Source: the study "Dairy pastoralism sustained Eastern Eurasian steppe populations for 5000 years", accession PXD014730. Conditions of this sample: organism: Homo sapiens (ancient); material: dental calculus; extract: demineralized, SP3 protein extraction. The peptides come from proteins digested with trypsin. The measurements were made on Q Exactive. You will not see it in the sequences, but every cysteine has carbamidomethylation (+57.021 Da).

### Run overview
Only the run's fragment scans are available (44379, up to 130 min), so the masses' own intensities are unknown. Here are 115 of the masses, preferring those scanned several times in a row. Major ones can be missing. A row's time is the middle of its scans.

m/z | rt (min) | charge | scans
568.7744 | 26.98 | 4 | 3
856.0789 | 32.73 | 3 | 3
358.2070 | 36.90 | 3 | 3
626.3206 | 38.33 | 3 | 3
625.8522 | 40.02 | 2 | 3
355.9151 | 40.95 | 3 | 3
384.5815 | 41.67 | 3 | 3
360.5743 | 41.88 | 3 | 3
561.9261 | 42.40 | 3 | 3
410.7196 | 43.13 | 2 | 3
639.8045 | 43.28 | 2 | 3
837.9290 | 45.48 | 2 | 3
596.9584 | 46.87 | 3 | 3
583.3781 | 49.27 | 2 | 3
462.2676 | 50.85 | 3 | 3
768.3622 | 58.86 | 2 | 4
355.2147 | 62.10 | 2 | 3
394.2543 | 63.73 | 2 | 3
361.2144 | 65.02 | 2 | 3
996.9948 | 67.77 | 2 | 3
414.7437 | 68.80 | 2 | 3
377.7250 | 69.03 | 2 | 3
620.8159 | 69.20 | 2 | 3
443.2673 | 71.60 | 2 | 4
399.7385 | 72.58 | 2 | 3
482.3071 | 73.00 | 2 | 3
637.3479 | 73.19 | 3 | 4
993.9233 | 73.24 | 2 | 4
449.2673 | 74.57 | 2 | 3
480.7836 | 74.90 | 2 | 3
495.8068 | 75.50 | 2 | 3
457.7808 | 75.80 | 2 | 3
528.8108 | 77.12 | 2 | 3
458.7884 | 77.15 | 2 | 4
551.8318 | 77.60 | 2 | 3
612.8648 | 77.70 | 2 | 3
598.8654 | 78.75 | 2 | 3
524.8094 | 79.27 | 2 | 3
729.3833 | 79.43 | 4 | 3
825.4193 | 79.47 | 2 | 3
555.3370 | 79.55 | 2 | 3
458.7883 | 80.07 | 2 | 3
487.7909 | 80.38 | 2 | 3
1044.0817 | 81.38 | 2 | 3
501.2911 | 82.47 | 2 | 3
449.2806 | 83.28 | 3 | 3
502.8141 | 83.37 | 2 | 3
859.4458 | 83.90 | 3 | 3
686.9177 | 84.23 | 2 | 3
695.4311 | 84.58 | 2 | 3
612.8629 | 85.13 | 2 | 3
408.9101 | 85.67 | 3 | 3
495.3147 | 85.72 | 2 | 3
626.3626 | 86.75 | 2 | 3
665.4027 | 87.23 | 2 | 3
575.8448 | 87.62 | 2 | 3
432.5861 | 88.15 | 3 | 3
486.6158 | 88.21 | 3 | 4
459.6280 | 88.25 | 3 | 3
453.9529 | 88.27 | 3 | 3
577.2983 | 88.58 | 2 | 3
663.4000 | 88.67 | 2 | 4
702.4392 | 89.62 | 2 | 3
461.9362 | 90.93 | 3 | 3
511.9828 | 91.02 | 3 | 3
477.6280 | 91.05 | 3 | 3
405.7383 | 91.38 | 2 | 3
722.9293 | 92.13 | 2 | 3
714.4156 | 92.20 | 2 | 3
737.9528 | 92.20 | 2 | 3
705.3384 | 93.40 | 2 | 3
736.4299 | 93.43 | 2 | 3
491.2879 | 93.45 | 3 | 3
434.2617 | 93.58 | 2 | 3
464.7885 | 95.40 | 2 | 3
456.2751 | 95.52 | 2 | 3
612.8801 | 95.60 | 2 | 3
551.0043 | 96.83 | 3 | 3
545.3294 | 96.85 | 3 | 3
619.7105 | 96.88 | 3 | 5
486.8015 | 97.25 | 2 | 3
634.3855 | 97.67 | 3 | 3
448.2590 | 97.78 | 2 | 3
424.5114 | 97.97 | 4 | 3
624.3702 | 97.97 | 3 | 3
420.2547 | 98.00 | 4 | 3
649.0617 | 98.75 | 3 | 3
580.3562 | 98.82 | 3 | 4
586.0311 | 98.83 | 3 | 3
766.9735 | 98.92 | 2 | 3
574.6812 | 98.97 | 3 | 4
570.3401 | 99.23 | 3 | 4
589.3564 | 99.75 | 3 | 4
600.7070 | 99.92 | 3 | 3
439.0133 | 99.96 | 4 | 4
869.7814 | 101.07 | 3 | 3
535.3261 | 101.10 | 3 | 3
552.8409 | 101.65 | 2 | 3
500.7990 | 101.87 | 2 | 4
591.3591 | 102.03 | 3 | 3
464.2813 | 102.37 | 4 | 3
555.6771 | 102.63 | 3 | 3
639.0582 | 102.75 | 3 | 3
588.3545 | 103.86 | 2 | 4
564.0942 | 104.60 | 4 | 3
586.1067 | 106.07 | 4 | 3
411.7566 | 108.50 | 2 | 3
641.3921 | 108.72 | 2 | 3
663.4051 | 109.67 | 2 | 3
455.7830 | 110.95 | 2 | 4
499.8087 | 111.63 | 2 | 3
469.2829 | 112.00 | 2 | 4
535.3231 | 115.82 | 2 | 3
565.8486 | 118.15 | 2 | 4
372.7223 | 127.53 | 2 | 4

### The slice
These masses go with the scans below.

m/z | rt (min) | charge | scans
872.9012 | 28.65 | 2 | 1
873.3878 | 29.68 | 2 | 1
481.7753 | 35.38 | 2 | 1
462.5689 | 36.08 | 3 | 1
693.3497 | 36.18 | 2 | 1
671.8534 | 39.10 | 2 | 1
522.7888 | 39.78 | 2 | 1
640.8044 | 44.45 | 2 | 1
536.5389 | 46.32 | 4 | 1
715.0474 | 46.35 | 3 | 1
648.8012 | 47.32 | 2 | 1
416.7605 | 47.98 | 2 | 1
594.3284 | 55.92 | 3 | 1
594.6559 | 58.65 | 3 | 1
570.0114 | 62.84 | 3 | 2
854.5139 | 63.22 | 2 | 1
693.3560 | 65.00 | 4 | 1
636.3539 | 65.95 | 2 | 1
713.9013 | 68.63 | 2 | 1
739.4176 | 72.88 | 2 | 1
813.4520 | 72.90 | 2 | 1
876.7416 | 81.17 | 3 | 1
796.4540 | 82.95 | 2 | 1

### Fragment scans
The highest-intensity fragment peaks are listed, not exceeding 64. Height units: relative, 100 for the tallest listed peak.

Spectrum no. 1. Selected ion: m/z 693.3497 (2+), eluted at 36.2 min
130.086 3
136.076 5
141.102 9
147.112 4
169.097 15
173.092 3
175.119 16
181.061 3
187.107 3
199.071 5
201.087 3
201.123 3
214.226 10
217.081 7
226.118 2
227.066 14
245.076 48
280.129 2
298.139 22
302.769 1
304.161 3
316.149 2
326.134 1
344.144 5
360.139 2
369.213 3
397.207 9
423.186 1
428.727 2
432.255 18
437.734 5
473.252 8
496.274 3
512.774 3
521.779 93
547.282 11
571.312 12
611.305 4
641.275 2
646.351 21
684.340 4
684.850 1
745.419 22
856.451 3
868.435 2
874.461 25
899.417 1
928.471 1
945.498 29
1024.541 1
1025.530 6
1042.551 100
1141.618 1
ID: EDVPAEVVDKER
Estimated probability: 99%
Close rivals: none found
Peak assignments: 141.102: internal PA-CO, 169.097: internal PA, 173.092: internal AE-CO, 175.119: y1, 201.087: internal AE, 217.081: a2, 227.066: b2-H2O, 245.076: b2, 280.129: internal PAE-H2O, 298.139: internal PAE, 304.161: y2, 316.149: a3, 326.134: b3-H2O, 344.144: b3, 397.207: internal VPAE, 423.186: b4-H2O, 428.727: y7-H2O++, 432.255: y3, 437.734: y7++, 473.252: y8++, 496.274: internal PAEVV, 512.774: y9-H2O++, 521.779: y9++, 547.282: y4, 571.312: y10++, 611.305: internal PAEVVD, 641.275: b6, 646.351: y5, 684.340: precursor-H2O++, 745.419: y6, 856.451: y7-H2O, 874.461: y7, 928.471: y8-NH3, 945.498: y8, 1024.541: y9-H2O, 1025.530: y9-NH3, 1042.551: y9, 1141.618: y10

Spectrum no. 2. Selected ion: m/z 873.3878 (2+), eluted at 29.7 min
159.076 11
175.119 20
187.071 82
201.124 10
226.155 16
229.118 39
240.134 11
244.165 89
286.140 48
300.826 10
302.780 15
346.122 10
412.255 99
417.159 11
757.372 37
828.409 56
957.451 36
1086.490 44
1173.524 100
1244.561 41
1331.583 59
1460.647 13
ID: GEVESASQ[Deamidated]EASEEPAPK
Estimated probability: 99%
Close rivals: none found
Peak assignments: 159.076: a2, 187.071: b2, 201.124: internal EV-CO, 226.155: y2-H2O, 229.118: internal EV, 244.165: y2, 286.140: b3, 346.122: internal SQ[Deamidated]E, 412.255: y4, 417.159: internal ASQ[Deamidated]E, 757.372: y7, 828.409: y8, 957.451: y9, 1086.490: y10, 1173.524: y11, 1244.561: y12, 1331.583: y13, 1460.647: y14

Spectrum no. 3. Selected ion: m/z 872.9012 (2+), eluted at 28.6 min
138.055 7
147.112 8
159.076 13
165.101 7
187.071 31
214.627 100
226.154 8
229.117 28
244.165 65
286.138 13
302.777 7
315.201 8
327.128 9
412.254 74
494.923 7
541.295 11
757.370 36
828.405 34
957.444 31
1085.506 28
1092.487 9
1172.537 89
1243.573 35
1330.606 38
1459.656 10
Relative to scan 2, this peptide measures about 0.97 Da lighter. Recurring here: scan 2's b2, b3, y2, y4, y7, y8 and y9. Shifted by that mass: that scan's y10 to 1085.506, y11 to 1172.537, y12 to 1243.573, y13 to 1330.606, y14 to 1459.656.
ID: GEVESASQEASEEPAPK
Estimated probability: 99%
Close rivals: none found
Peak assignments: 147.112: y1, 159.076: a2, 187.071: b2, 226.154: y2-H2O, 229.117: internal EV, 244.165: y2, 286.138: b3, 315.201: y3, 412.254: y4, 541.295: y5, 757.370: y7, 828.405: y8, 957.444: y9, 1085.506: y10, 1172.537: y11, 1243.573: y12, 1330.606: y13, 1459.656: y14

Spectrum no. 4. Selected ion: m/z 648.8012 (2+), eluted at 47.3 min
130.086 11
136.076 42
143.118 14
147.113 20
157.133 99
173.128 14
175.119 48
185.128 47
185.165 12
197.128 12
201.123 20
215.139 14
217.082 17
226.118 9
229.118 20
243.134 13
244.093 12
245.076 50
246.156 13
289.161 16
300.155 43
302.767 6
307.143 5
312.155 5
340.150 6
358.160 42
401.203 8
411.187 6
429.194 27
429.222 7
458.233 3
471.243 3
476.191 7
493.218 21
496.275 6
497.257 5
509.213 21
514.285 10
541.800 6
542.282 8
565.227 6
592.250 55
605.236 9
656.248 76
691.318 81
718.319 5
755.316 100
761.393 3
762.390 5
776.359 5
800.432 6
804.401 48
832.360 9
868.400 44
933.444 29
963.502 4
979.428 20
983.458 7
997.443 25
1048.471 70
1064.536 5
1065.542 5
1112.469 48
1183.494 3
ID: ALDELVM[Dioxidation]GM[Oxidation]GGR
Estimated probability: 90%
Close rivals: none found
Peak assignments: 157.133: a2, 175.119: y1, 185.128: b2, 201.123: internal LD-CO, 215.139: internal EL-CO, 217.082: internal DE-CO, 229.118: internal LD, 243.134: internal EL, 245.076: internal DE, 289.161: y3, 300.155: b3, 340.150: internal LDE-H2O, 358.160: internal LDE, 401.203: a4, 411.187: b4-H2O, 429.194: b4, 429.222: y5-CH4SO, 471.243: internal LDEL, 476.191: y5-NH3, 493.218: y5, 514.285: a5, 542.282: b5, 592.250: y6-CH4SO, 656.248: y6, 691.318: y7-CH4SO, 755.316: y7, 804.401: y8-CH4SO, 868.400: y8, 933.444: y9-CH4SO, 979.428: y9-H2O, 997.443: y9, 1048.471: y10-CH4SO, 1112.469: y10

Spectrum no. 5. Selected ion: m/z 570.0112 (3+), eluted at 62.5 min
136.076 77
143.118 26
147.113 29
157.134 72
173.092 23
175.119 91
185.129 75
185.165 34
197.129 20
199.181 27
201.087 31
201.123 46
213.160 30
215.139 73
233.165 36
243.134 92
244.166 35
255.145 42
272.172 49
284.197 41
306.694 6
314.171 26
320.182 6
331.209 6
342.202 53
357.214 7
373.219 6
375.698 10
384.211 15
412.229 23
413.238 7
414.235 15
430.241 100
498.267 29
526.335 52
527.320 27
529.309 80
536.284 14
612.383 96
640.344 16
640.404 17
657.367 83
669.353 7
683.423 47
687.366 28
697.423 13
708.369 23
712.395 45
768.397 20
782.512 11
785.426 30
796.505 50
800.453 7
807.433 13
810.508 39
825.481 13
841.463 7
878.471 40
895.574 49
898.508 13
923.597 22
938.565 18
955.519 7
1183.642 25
ID: none found

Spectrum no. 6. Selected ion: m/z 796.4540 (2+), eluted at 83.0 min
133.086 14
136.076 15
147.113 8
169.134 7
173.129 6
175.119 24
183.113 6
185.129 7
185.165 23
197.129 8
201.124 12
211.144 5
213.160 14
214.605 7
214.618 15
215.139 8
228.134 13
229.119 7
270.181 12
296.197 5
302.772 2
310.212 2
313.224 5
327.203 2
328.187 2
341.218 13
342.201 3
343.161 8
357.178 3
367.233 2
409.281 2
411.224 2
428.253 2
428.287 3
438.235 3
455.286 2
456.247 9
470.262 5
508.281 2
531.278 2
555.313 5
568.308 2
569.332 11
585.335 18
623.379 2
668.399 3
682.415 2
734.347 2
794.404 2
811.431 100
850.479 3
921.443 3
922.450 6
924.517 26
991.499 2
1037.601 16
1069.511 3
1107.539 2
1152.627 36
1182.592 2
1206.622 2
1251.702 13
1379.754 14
ID: LVGAVDLLPEPLAER
Estimated probability: 99%
Close rivals: none found
Peak assignments: 175.119: y1, 185.129: internal LA, 185.165: a2, 201.124: internal DL-CO, 211.144: internal LP, 213.160: b2, 228.134: internal VGA, 229.119: internal DL, 270.181: b3, 313.224: a4, 327.203: internal VGAV, 328.187: internal VDL, 341.218: b4, 342.201: internal DLL, 343.161: internal GAVD, 411.224: internal EPLA, 508.281: internal PEPLA, 555.313: b6, 568.308: y5-NH3, 585.335: y5, 668.399: b7, 794.404: y7-NH3, 811.431: y7, 924.517: y8, 1037.601: y9, 1152.627: y10, 1251.702: y11, 1379.754: y13

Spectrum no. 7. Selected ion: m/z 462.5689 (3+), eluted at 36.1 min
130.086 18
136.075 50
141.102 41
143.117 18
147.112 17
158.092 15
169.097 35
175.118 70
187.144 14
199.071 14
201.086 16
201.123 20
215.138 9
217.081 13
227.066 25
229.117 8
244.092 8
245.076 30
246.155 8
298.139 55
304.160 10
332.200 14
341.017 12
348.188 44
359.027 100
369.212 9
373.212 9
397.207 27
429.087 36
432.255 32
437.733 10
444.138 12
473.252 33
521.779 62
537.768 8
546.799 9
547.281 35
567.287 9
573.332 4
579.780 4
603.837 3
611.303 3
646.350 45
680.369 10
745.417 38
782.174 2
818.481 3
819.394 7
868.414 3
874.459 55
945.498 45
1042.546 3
The same neutral mass as scan 1, at another charge and at about the same time. The peaks in common include that scan's y5, y6, y7, y7++, y8, y8++, y9 and y9++.
ID: EDVPAEVVDKER
Estimated probability: 99%
Close rivals: none found
Peak assignments: 141.102: internal PA-CO, 158.092: y1-NH3, 169.097: internal PA, 175.118: y1, 201.086: internal AE, 201.123: internal EV-CO, 217.081: a2, 227.066: b2-H2O, 229.117: internal EV, 245.076: b2, 298.139: internal PAE, 304.160: y2, 348.188: y9+++, 373.212: y6++, 397.207: internal VPAE, 432.255: y3, 437.733: y7++, 473.252: y8++, 521.779: y9++, 547.281: y4, 611.303: internal PAEVVD, 646.350: y5, 745.417: y6, 874.459: y7, 945.498: y8, 1042.546: y9

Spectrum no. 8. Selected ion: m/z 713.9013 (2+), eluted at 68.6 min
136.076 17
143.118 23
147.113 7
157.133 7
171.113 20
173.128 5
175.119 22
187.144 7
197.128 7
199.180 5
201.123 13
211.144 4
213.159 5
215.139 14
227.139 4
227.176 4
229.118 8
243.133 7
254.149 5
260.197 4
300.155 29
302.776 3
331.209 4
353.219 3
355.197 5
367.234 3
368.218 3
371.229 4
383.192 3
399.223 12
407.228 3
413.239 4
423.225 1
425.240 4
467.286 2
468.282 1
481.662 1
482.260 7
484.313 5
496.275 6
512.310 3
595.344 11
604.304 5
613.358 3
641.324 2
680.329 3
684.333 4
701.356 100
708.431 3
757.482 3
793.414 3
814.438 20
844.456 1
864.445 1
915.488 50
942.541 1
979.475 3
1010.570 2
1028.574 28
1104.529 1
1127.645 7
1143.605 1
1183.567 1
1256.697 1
ID: GIEVLTIPGSEVGR
Estimated probability: 99%
Close rivals: none found
Peak assignments: 143.118: a2, 171.113: b2, 175.119: y1, 187.144: internal LT-CO, 197.128: internal LT-H2O, 201.123: internal EV-CO, 211.144: internal IP, 213.159: internal VL, 215.139: internal LT, 229.118: internal EV, 243.133: internal IE, 300.155: b3, 331.209: y3, 355.197: internal IPGS, 371.229: a4, 399.223: b4, 484.313: a5, 512.310: b5, 595.344: b6-H2O, 604.304: y6, 613.358: b6, 684.333: y7-NH3, 701.356: y7, 708.431: b7-H2O, 814.438: y8, 915.488: y9, 1010.570: y10-H2O, 1028.574: y10, 1127.645: y11

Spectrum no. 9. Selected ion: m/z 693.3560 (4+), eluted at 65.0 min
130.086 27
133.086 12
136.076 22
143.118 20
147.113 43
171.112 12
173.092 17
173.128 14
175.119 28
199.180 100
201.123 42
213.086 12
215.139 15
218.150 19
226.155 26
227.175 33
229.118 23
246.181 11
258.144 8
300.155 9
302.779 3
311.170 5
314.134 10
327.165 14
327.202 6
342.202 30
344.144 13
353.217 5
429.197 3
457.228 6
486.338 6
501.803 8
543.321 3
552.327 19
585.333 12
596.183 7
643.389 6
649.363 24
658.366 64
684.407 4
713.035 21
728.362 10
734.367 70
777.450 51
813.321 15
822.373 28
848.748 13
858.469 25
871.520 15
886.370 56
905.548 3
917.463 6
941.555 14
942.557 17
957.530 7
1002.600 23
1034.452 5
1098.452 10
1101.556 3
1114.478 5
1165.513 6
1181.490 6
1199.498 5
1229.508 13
ID: LLDLDPRPTM[Oxidation]DGDPDTPKPVSFTVK
Estimated probability: 90%
Close rivals: none found
Peak assignments: 130.086: y1-NH3, 147.113: y1, 173.128: internal TV-CO, 199.180: a2, 201.123: internal TV, 213.086: internal DP, 226.155: internal PK, 227.175: b2, 229.118: internal LD, 246.181: y2, 314.134: internal PDT, 327.202: internal TPK, 342.202: b3, 344.144: internal DLD, 457.228: internal LDLD, 501.803: y9++, 543.321: y10-H2O++, 552.327: y10++, 658.366: y12++, 734.367: y20+++, 777.450: y7, 848.748: y23+++, 905.548: y8, 1002.600: y9

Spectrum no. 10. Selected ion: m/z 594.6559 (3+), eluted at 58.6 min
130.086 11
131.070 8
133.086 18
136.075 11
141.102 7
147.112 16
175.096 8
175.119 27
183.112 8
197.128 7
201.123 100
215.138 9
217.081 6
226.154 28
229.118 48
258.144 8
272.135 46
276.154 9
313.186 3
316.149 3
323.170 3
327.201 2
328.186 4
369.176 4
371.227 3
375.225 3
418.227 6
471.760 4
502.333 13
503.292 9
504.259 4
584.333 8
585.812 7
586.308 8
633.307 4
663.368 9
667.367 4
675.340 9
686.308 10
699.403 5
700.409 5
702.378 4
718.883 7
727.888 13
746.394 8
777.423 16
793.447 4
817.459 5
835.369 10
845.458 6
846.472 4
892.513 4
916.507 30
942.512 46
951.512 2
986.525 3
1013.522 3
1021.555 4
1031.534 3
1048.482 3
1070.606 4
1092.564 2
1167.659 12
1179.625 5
ID: DLVESAPKPVLEQ[Deamidated]VEK
Estimated probability: 98%
Close rivals: none found
Peak assignments: 130.086: y1-NH3, 147.112: y1, 197.128: internal PV, 201.123: a2, 217.081: internal ES, 226.154: internal PK, 229.118: b2, 258.144: y2-H2O, 276.154: y2, 316.149: internal VES, 328.186: b3, 375.225: y3, 471.760: y8++, 584.333: y10++, 633.307: y5, 663.368: y12++, 667.367: internal PVLEQ[Deamidated]V, 718.883: y13-H2O++, 727.888: y13++, 746.394: y6, 777.423: y14++, 845.458: y7, 942.512: y8, 1070.606: y9, 1167.659: y10

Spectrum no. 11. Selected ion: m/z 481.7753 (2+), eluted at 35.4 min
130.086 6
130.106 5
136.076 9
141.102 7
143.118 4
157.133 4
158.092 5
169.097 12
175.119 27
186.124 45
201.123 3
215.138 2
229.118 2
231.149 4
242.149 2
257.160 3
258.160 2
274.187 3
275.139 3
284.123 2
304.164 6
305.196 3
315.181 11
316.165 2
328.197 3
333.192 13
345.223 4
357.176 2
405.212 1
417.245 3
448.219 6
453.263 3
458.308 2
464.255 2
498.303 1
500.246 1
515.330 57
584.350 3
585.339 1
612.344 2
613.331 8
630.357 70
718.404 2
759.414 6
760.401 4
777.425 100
ID: GKFDGLAVR
Estimated probability: 99%
Close rivals: none found
Peak assignments: 158.092: y1-NH3, 169.097: b2-NH3, 175.119: y1, 186.124: b2, 242.149: internal GLA, 257.160: y2-NH3, 274.187: y2, 305.196: a3, 315.181: b3-H2O, 316.165: b3-NH3, 328.197: y3-NH3, 333.192: b3, 345.223: y3, 357.176: internal DGLA, 448.219: b4, 453.263: y8++, 458.308: y4, 498.303: y5-NH3, 515.330: y5, 612.344: y6-H2O, 613.331: y6-NH3, 630.357: y6, 759.414: y7-H2O, 760.401: y7-NH3, 777.425: y7

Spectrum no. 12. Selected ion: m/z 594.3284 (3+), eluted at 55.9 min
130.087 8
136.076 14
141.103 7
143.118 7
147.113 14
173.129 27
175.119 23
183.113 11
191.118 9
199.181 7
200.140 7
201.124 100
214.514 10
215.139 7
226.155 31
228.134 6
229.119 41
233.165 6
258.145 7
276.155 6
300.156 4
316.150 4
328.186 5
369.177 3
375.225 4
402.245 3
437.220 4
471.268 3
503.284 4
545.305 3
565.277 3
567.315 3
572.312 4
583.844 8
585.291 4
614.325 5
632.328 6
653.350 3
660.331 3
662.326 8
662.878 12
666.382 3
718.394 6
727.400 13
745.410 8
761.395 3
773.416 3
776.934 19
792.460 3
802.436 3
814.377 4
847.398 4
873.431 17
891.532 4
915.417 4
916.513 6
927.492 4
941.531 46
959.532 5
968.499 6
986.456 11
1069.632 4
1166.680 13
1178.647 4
Against scan 10, the neutral mass is about 0.98 Da lighter. Recurring here: scan 10's b2, b3, y1, y2 and y3. Shifted by that mass, divided by the ion's charge: scan 10's y5 to 632.328, y6 to 745.410, y8 to 941.531, y8++ to 471.268, y9 to 1069.632.
ID: DLVESAPKPVLEQVEK
Estimated probability: 99%
Close rivals: none found
Peak assignments: 130.087: y1-NH3, 147.113: y1, 200.140: internal QV-CO, 201.124: a2, 226.155: internal PK, 228.134: internal QV, 229.119: b2, 258.145: y2-H2O, 276.155: y2, 316.150: internal VES, 328.186: b3, 375.225: y3, 471.268: y8++, 503.284: y4, 567.315: internal PVLEQ, 583.844: y10++, 632.328: y5, 662.878: y12++, 666.382: internal PVLEQV, 718.394: y13-H2O++, 727.400: y13++, 745.410: y6, 776.934: y14++, 941.531: y8, 1069.632: y9, 1166.680: y10

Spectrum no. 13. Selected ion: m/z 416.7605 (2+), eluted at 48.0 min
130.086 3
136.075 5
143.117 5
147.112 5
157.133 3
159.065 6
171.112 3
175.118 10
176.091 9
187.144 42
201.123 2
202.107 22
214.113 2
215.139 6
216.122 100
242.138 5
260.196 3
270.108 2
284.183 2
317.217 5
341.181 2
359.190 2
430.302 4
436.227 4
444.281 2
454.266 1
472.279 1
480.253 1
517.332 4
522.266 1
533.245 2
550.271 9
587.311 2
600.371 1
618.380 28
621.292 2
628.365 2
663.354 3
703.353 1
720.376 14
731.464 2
ID: TLTSLGLK
Estimated probability: 99%
Close rivals: none found
Peak assignments: 130.086: y1-NH3, 147.112: y1, 187.144: a2, 215.139: b2, 260.196: y2, 317.217: y3, 359.190: internal TSLG, 430.302: y4, 517.332: y5, 600.371: y6-H2O, 618.380: y6, 731.464: y7

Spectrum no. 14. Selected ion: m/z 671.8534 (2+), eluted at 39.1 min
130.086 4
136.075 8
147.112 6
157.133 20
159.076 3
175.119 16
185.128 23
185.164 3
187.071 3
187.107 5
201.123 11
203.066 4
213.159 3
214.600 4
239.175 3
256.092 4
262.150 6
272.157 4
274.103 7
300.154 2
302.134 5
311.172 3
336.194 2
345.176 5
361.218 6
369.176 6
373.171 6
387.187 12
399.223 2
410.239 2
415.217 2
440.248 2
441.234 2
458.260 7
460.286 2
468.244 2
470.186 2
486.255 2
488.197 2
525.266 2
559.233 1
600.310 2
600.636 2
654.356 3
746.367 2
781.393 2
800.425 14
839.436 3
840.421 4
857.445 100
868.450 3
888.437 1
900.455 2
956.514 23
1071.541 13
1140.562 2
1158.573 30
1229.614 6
ID: LASDVGEPNVVSR
Estimated probability: 99%
Close rivals: none found
Peak assignments: 157.133: a2, 159.076: internal AS, 175.119: y1, 185.128: b2, 187.071: internal GE, 187.107: internal VS, 203.066: internal SD, 256.092: internal ASD-H2O, 262.150: y2, 272.157: b3, 274.103: internal ASD, 302.134: internal SDV, 311.172: internal PNV, 336.194: y6++, 361.218: y3, 369.176: b4-H2O, 373.171: internal ASDV, 387.187: b4, 410.239: internal PNVV, 458.260: a5, 460.286: y4, 468.244: b5-H2O, 486.255: b5, 525.266: b6-H2O, 654.356: y6-NH3, 800.425: y7, 839.436: y8-H2O, 840.421: y8-NH3, 857.445: y8, 956.514: y9, 1071.541: y10, 1140.562: y11-H2O, 1158.573: y11, 1229.614: y12

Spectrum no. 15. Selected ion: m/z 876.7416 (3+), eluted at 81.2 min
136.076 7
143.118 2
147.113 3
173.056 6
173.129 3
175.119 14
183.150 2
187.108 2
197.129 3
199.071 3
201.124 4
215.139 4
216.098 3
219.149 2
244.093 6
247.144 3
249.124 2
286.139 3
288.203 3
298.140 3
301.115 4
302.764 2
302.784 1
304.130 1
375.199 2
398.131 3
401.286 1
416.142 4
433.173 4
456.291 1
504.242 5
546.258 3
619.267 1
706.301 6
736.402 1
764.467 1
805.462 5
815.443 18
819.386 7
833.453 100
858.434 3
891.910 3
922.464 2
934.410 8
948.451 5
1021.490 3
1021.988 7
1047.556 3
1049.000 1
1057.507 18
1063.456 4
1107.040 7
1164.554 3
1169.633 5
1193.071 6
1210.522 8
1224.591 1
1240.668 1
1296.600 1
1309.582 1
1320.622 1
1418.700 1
ID: DGAGDVAFIRESTVFEDLSDEAER
Estimated probability: 99%
Close rivals: none found
Peak assignments: 173.056: b2, 175.119: y1, 216.098: a3, 244.093: b3, 286.139: internal DVA, 301.115: b4, 375.199: y3, 398.131: b5-H2O, 416.142: b5, 504.242: y4, 619.267: y5, 706.301: y6, 819.386: y7, 891.910: y15++, 934.410: y8, 948.451: y16++, 1021.988: y17++, 1049.000: y18-NH3++, 1057.507: y18++, 1063.456: y9, 1107.040: y19++, 1164.554: y20++, 1193.071: y21++, 1210.522: y10, 1309.582: y11, 1418.700: b14

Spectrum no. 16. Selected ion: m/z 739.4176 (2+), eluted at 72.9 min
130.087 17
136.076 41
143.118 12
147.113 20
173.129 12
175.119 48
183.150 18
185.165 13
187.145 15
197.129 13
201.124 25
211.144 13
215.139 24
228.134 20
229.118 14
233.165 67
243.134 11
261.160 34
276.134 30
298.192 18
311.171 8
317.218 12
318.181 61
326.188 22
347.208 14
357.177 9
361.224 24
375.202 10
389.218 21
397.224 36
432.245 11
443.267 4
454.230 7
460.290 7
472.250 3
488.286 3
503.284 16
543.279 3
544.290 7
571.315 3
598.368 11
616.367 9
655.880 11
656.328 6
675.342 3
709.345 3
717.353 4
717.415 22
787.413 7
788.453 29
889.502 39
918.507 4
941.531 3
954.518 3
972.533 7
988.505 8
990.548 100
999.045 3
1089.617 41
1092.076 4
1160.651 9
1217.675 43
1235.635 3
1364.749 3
ID: LFGAVTTATLADAVK
Estimated probability: 99%
Close rivals: none found
Peak assignments: 130.087: y1-NH3, 147.113: y1, 173.129: internal VT-CO, 187.145: internal TL-CO, 197.129: internal TL-H2O, 201.124: internal VT, 215.139: internal TL, 228.134: internal GAV, 233.165: a2, 261.160: b2, 276.134: internal FGA, 317.218: y3, 318.181: b3, 357.177: internal ADAV, 361.224: a4, 375.202: internal FGAV, 389.218: b4, 432.245: y4, 460.290: a5, 488.286: b5, 503.284: y5, 616.367: y6, 717.415: y7, 788.453: y8, 889.502: y9, 972.533: y10-H2O, 990.548: y10, 1089.617: y11, 1160.651: y12, 1217.675: y13, 1364.749: y14

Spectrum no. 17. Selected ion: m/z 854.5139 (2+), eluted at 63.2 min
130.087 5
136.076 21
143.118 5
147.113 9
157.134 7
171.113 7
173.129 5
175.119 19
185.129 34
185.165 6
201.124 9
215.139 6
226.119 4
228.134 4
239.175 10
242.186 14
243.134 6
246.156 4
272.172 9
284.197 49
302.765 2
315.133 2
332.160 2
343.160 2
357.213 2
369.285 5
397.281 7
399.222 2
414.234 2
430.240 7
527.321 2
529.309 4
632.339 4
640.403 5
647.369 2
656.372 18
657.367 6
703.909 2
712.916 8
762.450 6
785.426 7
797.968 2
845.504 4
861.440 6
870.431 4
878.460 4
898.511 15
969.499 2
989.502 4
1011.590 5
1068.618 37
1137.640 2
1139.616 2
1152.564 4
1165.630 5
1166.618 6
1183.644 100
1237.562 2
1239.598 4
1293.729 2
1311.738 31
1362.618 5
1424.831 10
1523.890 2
ID: unassigned

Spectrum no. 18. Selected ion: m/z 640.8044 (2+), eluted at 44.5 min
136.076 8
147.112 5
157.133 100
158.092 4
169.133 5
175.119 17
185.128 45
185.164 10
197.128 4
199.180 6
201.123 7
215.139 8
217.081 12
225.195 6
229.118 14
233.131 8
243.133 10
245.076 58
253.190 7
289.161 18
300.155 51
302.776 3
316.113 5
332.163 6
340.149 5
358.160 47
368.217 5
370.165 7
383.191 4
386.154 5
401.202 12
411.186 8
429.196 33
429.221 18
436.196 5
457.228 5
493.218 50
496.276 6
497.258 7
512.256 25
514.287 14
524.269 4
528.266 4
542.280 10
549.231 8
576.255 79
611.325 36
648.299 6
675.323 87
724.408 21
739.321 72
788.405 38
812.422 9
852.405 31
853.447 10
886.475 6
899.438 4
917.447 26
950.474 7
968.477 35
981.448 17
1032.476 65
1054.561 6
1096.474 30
Relative to scan 4, the neutral mass is about 15.99 Da lighter. Recurring here: that scan's b2, b3, b4, b5, y1, y3 and y5. Shifted by that mass: scan 4's y7 to 739.321, y8 to 852.405, y9 to 981.448, y10 to 1096.474.
ID: ALDELVM[Oxidation]GM[Oxidation]GGR
Estimated probability: 99%
Close rivals: none found
Peak assignments: 157.133: a2, 158.092: y1-NH3, 175.119: y1, 185.128: b2, 289.161: y3, 300.155: b3, 340.149: internal LDE-H2O, 358.160: internal LDE, 370.165: y7++, 401.202: a4, 411.186: b4-H2O, 429.196: b4, 429.221: y5-CH4SO, 436.196: y4, 457.228: internal DELV, 493.218: y5, 514.287: a5, 524.269: b5-H2O, 542.280: b5, 576.255: y6-CH4SO, 675.323: y7-CH4SO, 739.321: y7, 788.405: y8-CH4SO, 852.405: y8, 917.447: y9-CH4SO, 981.448: y9, 1032.476: y10-CH4SO, 1096.474: y10

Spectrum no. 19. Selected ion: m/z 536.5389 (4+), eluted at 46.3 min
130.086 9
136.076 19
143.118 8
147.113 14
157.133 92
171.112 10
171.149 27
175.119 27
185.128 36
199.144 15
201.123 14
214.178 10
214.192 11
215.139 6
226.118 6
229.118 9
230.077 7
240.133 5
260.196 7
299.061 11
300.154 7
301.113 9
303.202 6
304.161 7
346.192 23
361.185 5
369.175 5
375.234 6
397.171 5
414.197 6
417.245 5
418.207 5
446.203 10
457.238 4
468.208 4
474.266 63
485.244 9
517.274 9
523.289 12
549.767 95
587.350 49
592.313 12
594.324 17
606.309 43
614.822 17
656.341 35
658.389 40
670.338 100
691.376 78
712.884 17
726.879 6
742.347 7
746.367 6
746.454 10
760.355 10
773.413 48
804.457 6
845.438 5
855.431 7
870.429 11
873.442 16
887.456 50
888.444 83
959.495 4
ID: TGRNPRTGEEIQIPAGYGVK
Estimated probability: 90%
Close rivals: none found
Peak assignments: 130.086: y1-NH3, 136.076: immonium Y, 147.113: y1, 226.118: internal PAG, 303.202: y3, 346.192: y7++, 446.203: internal PAGYG, 485.244: b9++, 517.274: b14+++, 523.289: y5, 549.767: b10++, 594.324: y6, 606.309: b11++, 670.338: b12++, 691.376: y7, 726.879: b13++, 804.457: y8

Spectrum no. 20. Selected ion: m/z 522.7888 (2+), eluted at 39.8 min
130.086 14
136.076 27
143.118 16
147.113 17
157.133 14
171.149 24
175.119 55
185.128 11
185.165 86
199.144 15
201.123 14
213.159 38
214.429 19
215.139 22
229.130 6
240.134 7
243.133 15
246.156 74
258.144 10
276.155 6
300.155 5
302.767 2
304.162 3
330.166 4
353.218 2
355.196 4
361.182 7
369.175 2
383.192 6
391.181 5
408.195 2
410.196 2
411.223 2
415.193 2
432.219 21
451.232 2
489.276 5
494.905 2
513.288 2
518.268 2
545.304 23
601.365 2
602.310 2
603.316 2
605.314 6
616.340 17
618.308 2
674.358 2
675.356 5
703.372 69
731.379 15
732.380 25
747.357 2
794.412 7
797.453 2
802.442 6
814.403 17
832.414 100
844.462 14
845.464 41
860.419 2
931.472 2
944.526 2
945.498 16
ID: VLESAIAN[Deamidated]AR
Estimated probability: 99%
Close rivals: none found
Peak assignments: 157.133: internal AI-CO, 175.119: y1, 185.128: internal AI, 185.165: a2, 213.159: b2, 215.139: internal LE-CO, 229.130: y2-NH3, 243.133: internal LE, 246.156: y2, 300.155: internal IAN[Deamidated], 330.166: internal LES, 361.182: y3, 408.195: y8-NH3++, 411.223: b4-H2O, 415.193: y4-NH3, 432.219: y4, 545.304: y5, 616.340: y6, 703.372: y7, 814.403: y8-H2O, 832.414: y8, 945.498: y9

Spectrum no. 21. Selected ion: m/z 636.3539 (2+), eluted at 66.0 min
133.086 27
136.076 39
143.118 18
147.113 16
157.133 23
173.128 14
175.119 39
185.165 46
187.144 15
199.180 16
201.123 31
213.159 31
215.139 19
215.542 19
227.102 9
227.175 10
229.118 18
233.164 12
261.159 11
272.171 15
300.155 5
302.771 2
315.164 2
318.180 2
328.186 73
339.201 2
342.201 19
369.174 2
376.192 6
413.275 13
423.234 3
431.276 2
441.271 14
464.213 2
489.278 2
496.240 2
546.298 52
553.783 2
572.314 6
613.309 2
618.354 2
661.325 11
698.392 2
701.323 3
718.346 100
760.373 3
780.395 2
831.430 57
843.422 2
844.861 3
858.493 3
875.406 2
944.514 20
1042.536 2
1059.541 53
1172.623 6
ID: VLDLIGDGLSNR
Estimated probability: 99%
Close rivals: none found
Peak assignments: 173.128: internal LS-CO, 175.119: y1, 185.165: a2, 199.180: internal LI-CO, 201.123: internal LS, 213.159: b2, 227.175: internal LI, 229.118: internal LD, 315.164: internal LSN, 328.186: b3, 342.201: internal LDL, 376.192: y3, 413.275: a4, 441.271: b4, 489.278: y4, 546.298: y5, 661.325: y6, 701.323: y7-NH3, 718.346: y7, 831.430: y8, 944.514: y9, 1059.541: y10, 1172.623: y11

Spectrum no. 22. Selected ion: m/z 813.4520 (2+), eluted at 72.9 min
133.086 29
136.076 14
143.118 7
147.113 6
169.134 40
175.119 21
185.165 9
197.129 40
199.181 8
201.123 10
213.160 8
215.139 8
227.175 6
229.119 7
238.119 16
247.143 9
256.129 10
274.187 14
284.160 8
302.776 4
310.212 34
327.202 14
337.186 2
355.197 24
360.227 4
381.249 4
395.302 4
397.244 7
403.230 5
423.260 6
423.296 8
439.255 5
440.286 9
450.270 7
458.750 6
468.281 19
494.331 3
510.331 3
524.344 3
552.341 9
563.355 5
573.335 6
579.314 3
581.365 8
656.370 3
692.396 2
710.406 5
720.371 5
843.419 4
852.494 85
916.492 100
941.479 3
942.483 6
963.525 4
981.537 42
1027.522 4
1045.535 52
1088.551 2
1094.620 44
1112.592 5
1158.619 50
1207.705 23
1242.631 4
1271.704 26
ID: ASPVLLEPVM[Oxidation]AVEVR
Estimated probability: 99%
Close rivals: none found
Peak assignments: 169.134: internal PV-CO, 175.119: y1, 185.165: internal VL-CO, 197.129: internal PV, 199.181: internal LL-CO, 201.123: internal VE-CO, 213.160: internal VL, 227.175: internal LL, 229.119: internal VE, 238.119: b3-H2O, 256.129: b3, 274.187: y2, 284.160: internal SPV, 310.212: internal PVL, 327.202: a4, 337.186: b4-H2O, 355.197: b4, 397.244: internal SPVL, 403.230: y3, 423.296: internal PVLL, 439.255: internal LEPV, 440.286: a5, 450.270: b5-H2O, 458.750: y8++, 468.281: b5, 552.341: internal PVLLE, 563.355: b6-H2O, 573.335: y5, 581.365: b6, 656.370: y6-CH4SO, 692.396: b7-H2O, 710.406: b7, 720.371: y6, 852.494: y8-CH4SO, 916.492: y8, 981.537: y9-CH4SO, 1027.522: y9-H2O, 1045.535: y9, 1094.620: y10-CH4SO, 1158.619: y10, 1207.705: y11-CH4SO, 1271.704: y11

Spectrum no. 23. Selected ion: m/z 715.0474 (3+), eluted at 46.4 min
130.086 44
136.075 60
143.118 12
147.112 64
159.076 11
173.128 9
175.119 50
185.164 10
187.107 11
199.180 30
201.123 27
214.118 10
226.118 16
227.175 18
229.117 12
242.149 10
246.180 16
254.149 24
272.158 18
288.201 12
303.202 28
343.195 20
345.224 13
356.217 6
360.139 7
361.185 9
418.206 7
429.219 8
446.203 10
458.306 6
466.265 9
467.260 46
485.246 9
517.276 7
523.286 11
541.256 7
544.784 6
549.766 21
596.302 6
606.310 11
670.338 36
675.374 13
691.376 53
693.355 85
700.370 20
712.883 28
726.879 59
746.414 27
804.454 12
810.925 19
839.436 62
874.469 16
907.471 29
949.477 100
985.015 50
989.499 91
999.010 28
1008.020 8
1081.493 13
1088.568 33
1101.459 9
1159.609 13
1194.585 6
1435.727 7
The same neutral mass as scan 19, in a different charge state and at about the same time. Shared peaks include that scan's b11++, b12++, b13++, y1, y3, y5, y7 and y8.
ID: TGRNPRTGEEIQIPAGYGVK
Estimated probability: 99%
Close rivals: none found
Peak assignments: 130.086: y1-NH3, 136.075: immonium Y, 147.112: y1, 159.076: b2, 226.118: internal PAG, 242.149: internal IQ, 246.180: y2, 303.202: y3, 429.219: b4, 446.203: internal PAGYG, 466.265: y4, 485.246: b9++, 523.286: y5, 541.256: b10-NH3++, 549.766: b10++, 606.310: b11++, 670.338: b12++, 691.376: y7, 726.879: b13++, 804.454: y8, 810.925: b15++, 839.436: b16++, 949.477: b18++, 999.010: b19++, 1081.493: b10-NH3, 1194.585: b11-NH3, 1435.727: b13-NH3

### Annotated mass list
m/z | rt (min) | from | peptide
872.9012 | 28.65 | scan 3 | GEVESASQEASEEPAPK
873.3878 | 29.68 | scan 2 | GEVESASQ[Deamidated]EASEEPAPK
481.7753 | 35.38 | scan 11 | GKFDGLAVR
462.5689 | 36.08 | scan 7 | EDVPAEVVDKER
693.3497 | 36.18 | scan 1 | EDVPAEVVDKER
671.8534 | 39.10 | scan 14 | LASDVGEPNVVSR
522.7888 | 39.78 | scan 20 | VLESAIAN[Deamidated]AR
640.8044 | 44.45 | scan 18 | ALDELVM[Oxidation]GM[Oxidation]GGR
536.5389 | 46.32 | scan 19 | TGRNPRTGEEIQIPAGYGVK
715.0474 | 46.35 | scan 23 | TGRNPRTGEEIQIPAGYGVK
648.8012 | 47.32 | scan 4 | ALDELVM[Dioxidation]GM[Oxidation]GGR
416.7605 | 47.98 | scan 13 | TLTSLGLK
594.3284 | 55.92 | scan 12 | DLVESAPKPVLEQVEK
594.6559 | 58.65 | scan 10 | DLVESAPKPVLEQ[Deamidated]VEK
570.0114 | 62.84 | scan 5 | no label
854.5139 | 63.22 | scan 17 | no label
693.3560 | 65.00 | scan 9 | LLDLDPRPTM[Oxidation]DGDPDTPKPVSFTVK
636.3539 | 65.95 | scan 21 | VLDLIGDGLSNR
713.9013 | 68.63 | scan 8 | GIEVLTIPGSEVGR
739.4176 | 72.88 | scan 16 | LFGAVTTATLADAVK
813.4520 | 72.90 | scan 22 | ASPVLLEPVM[Oxidation]AVEVR
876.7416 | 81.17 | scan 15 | DGAGDVAFIRESTVFEDLSDEAER
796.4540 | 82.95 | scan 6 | LVGAVDLLPEPLAER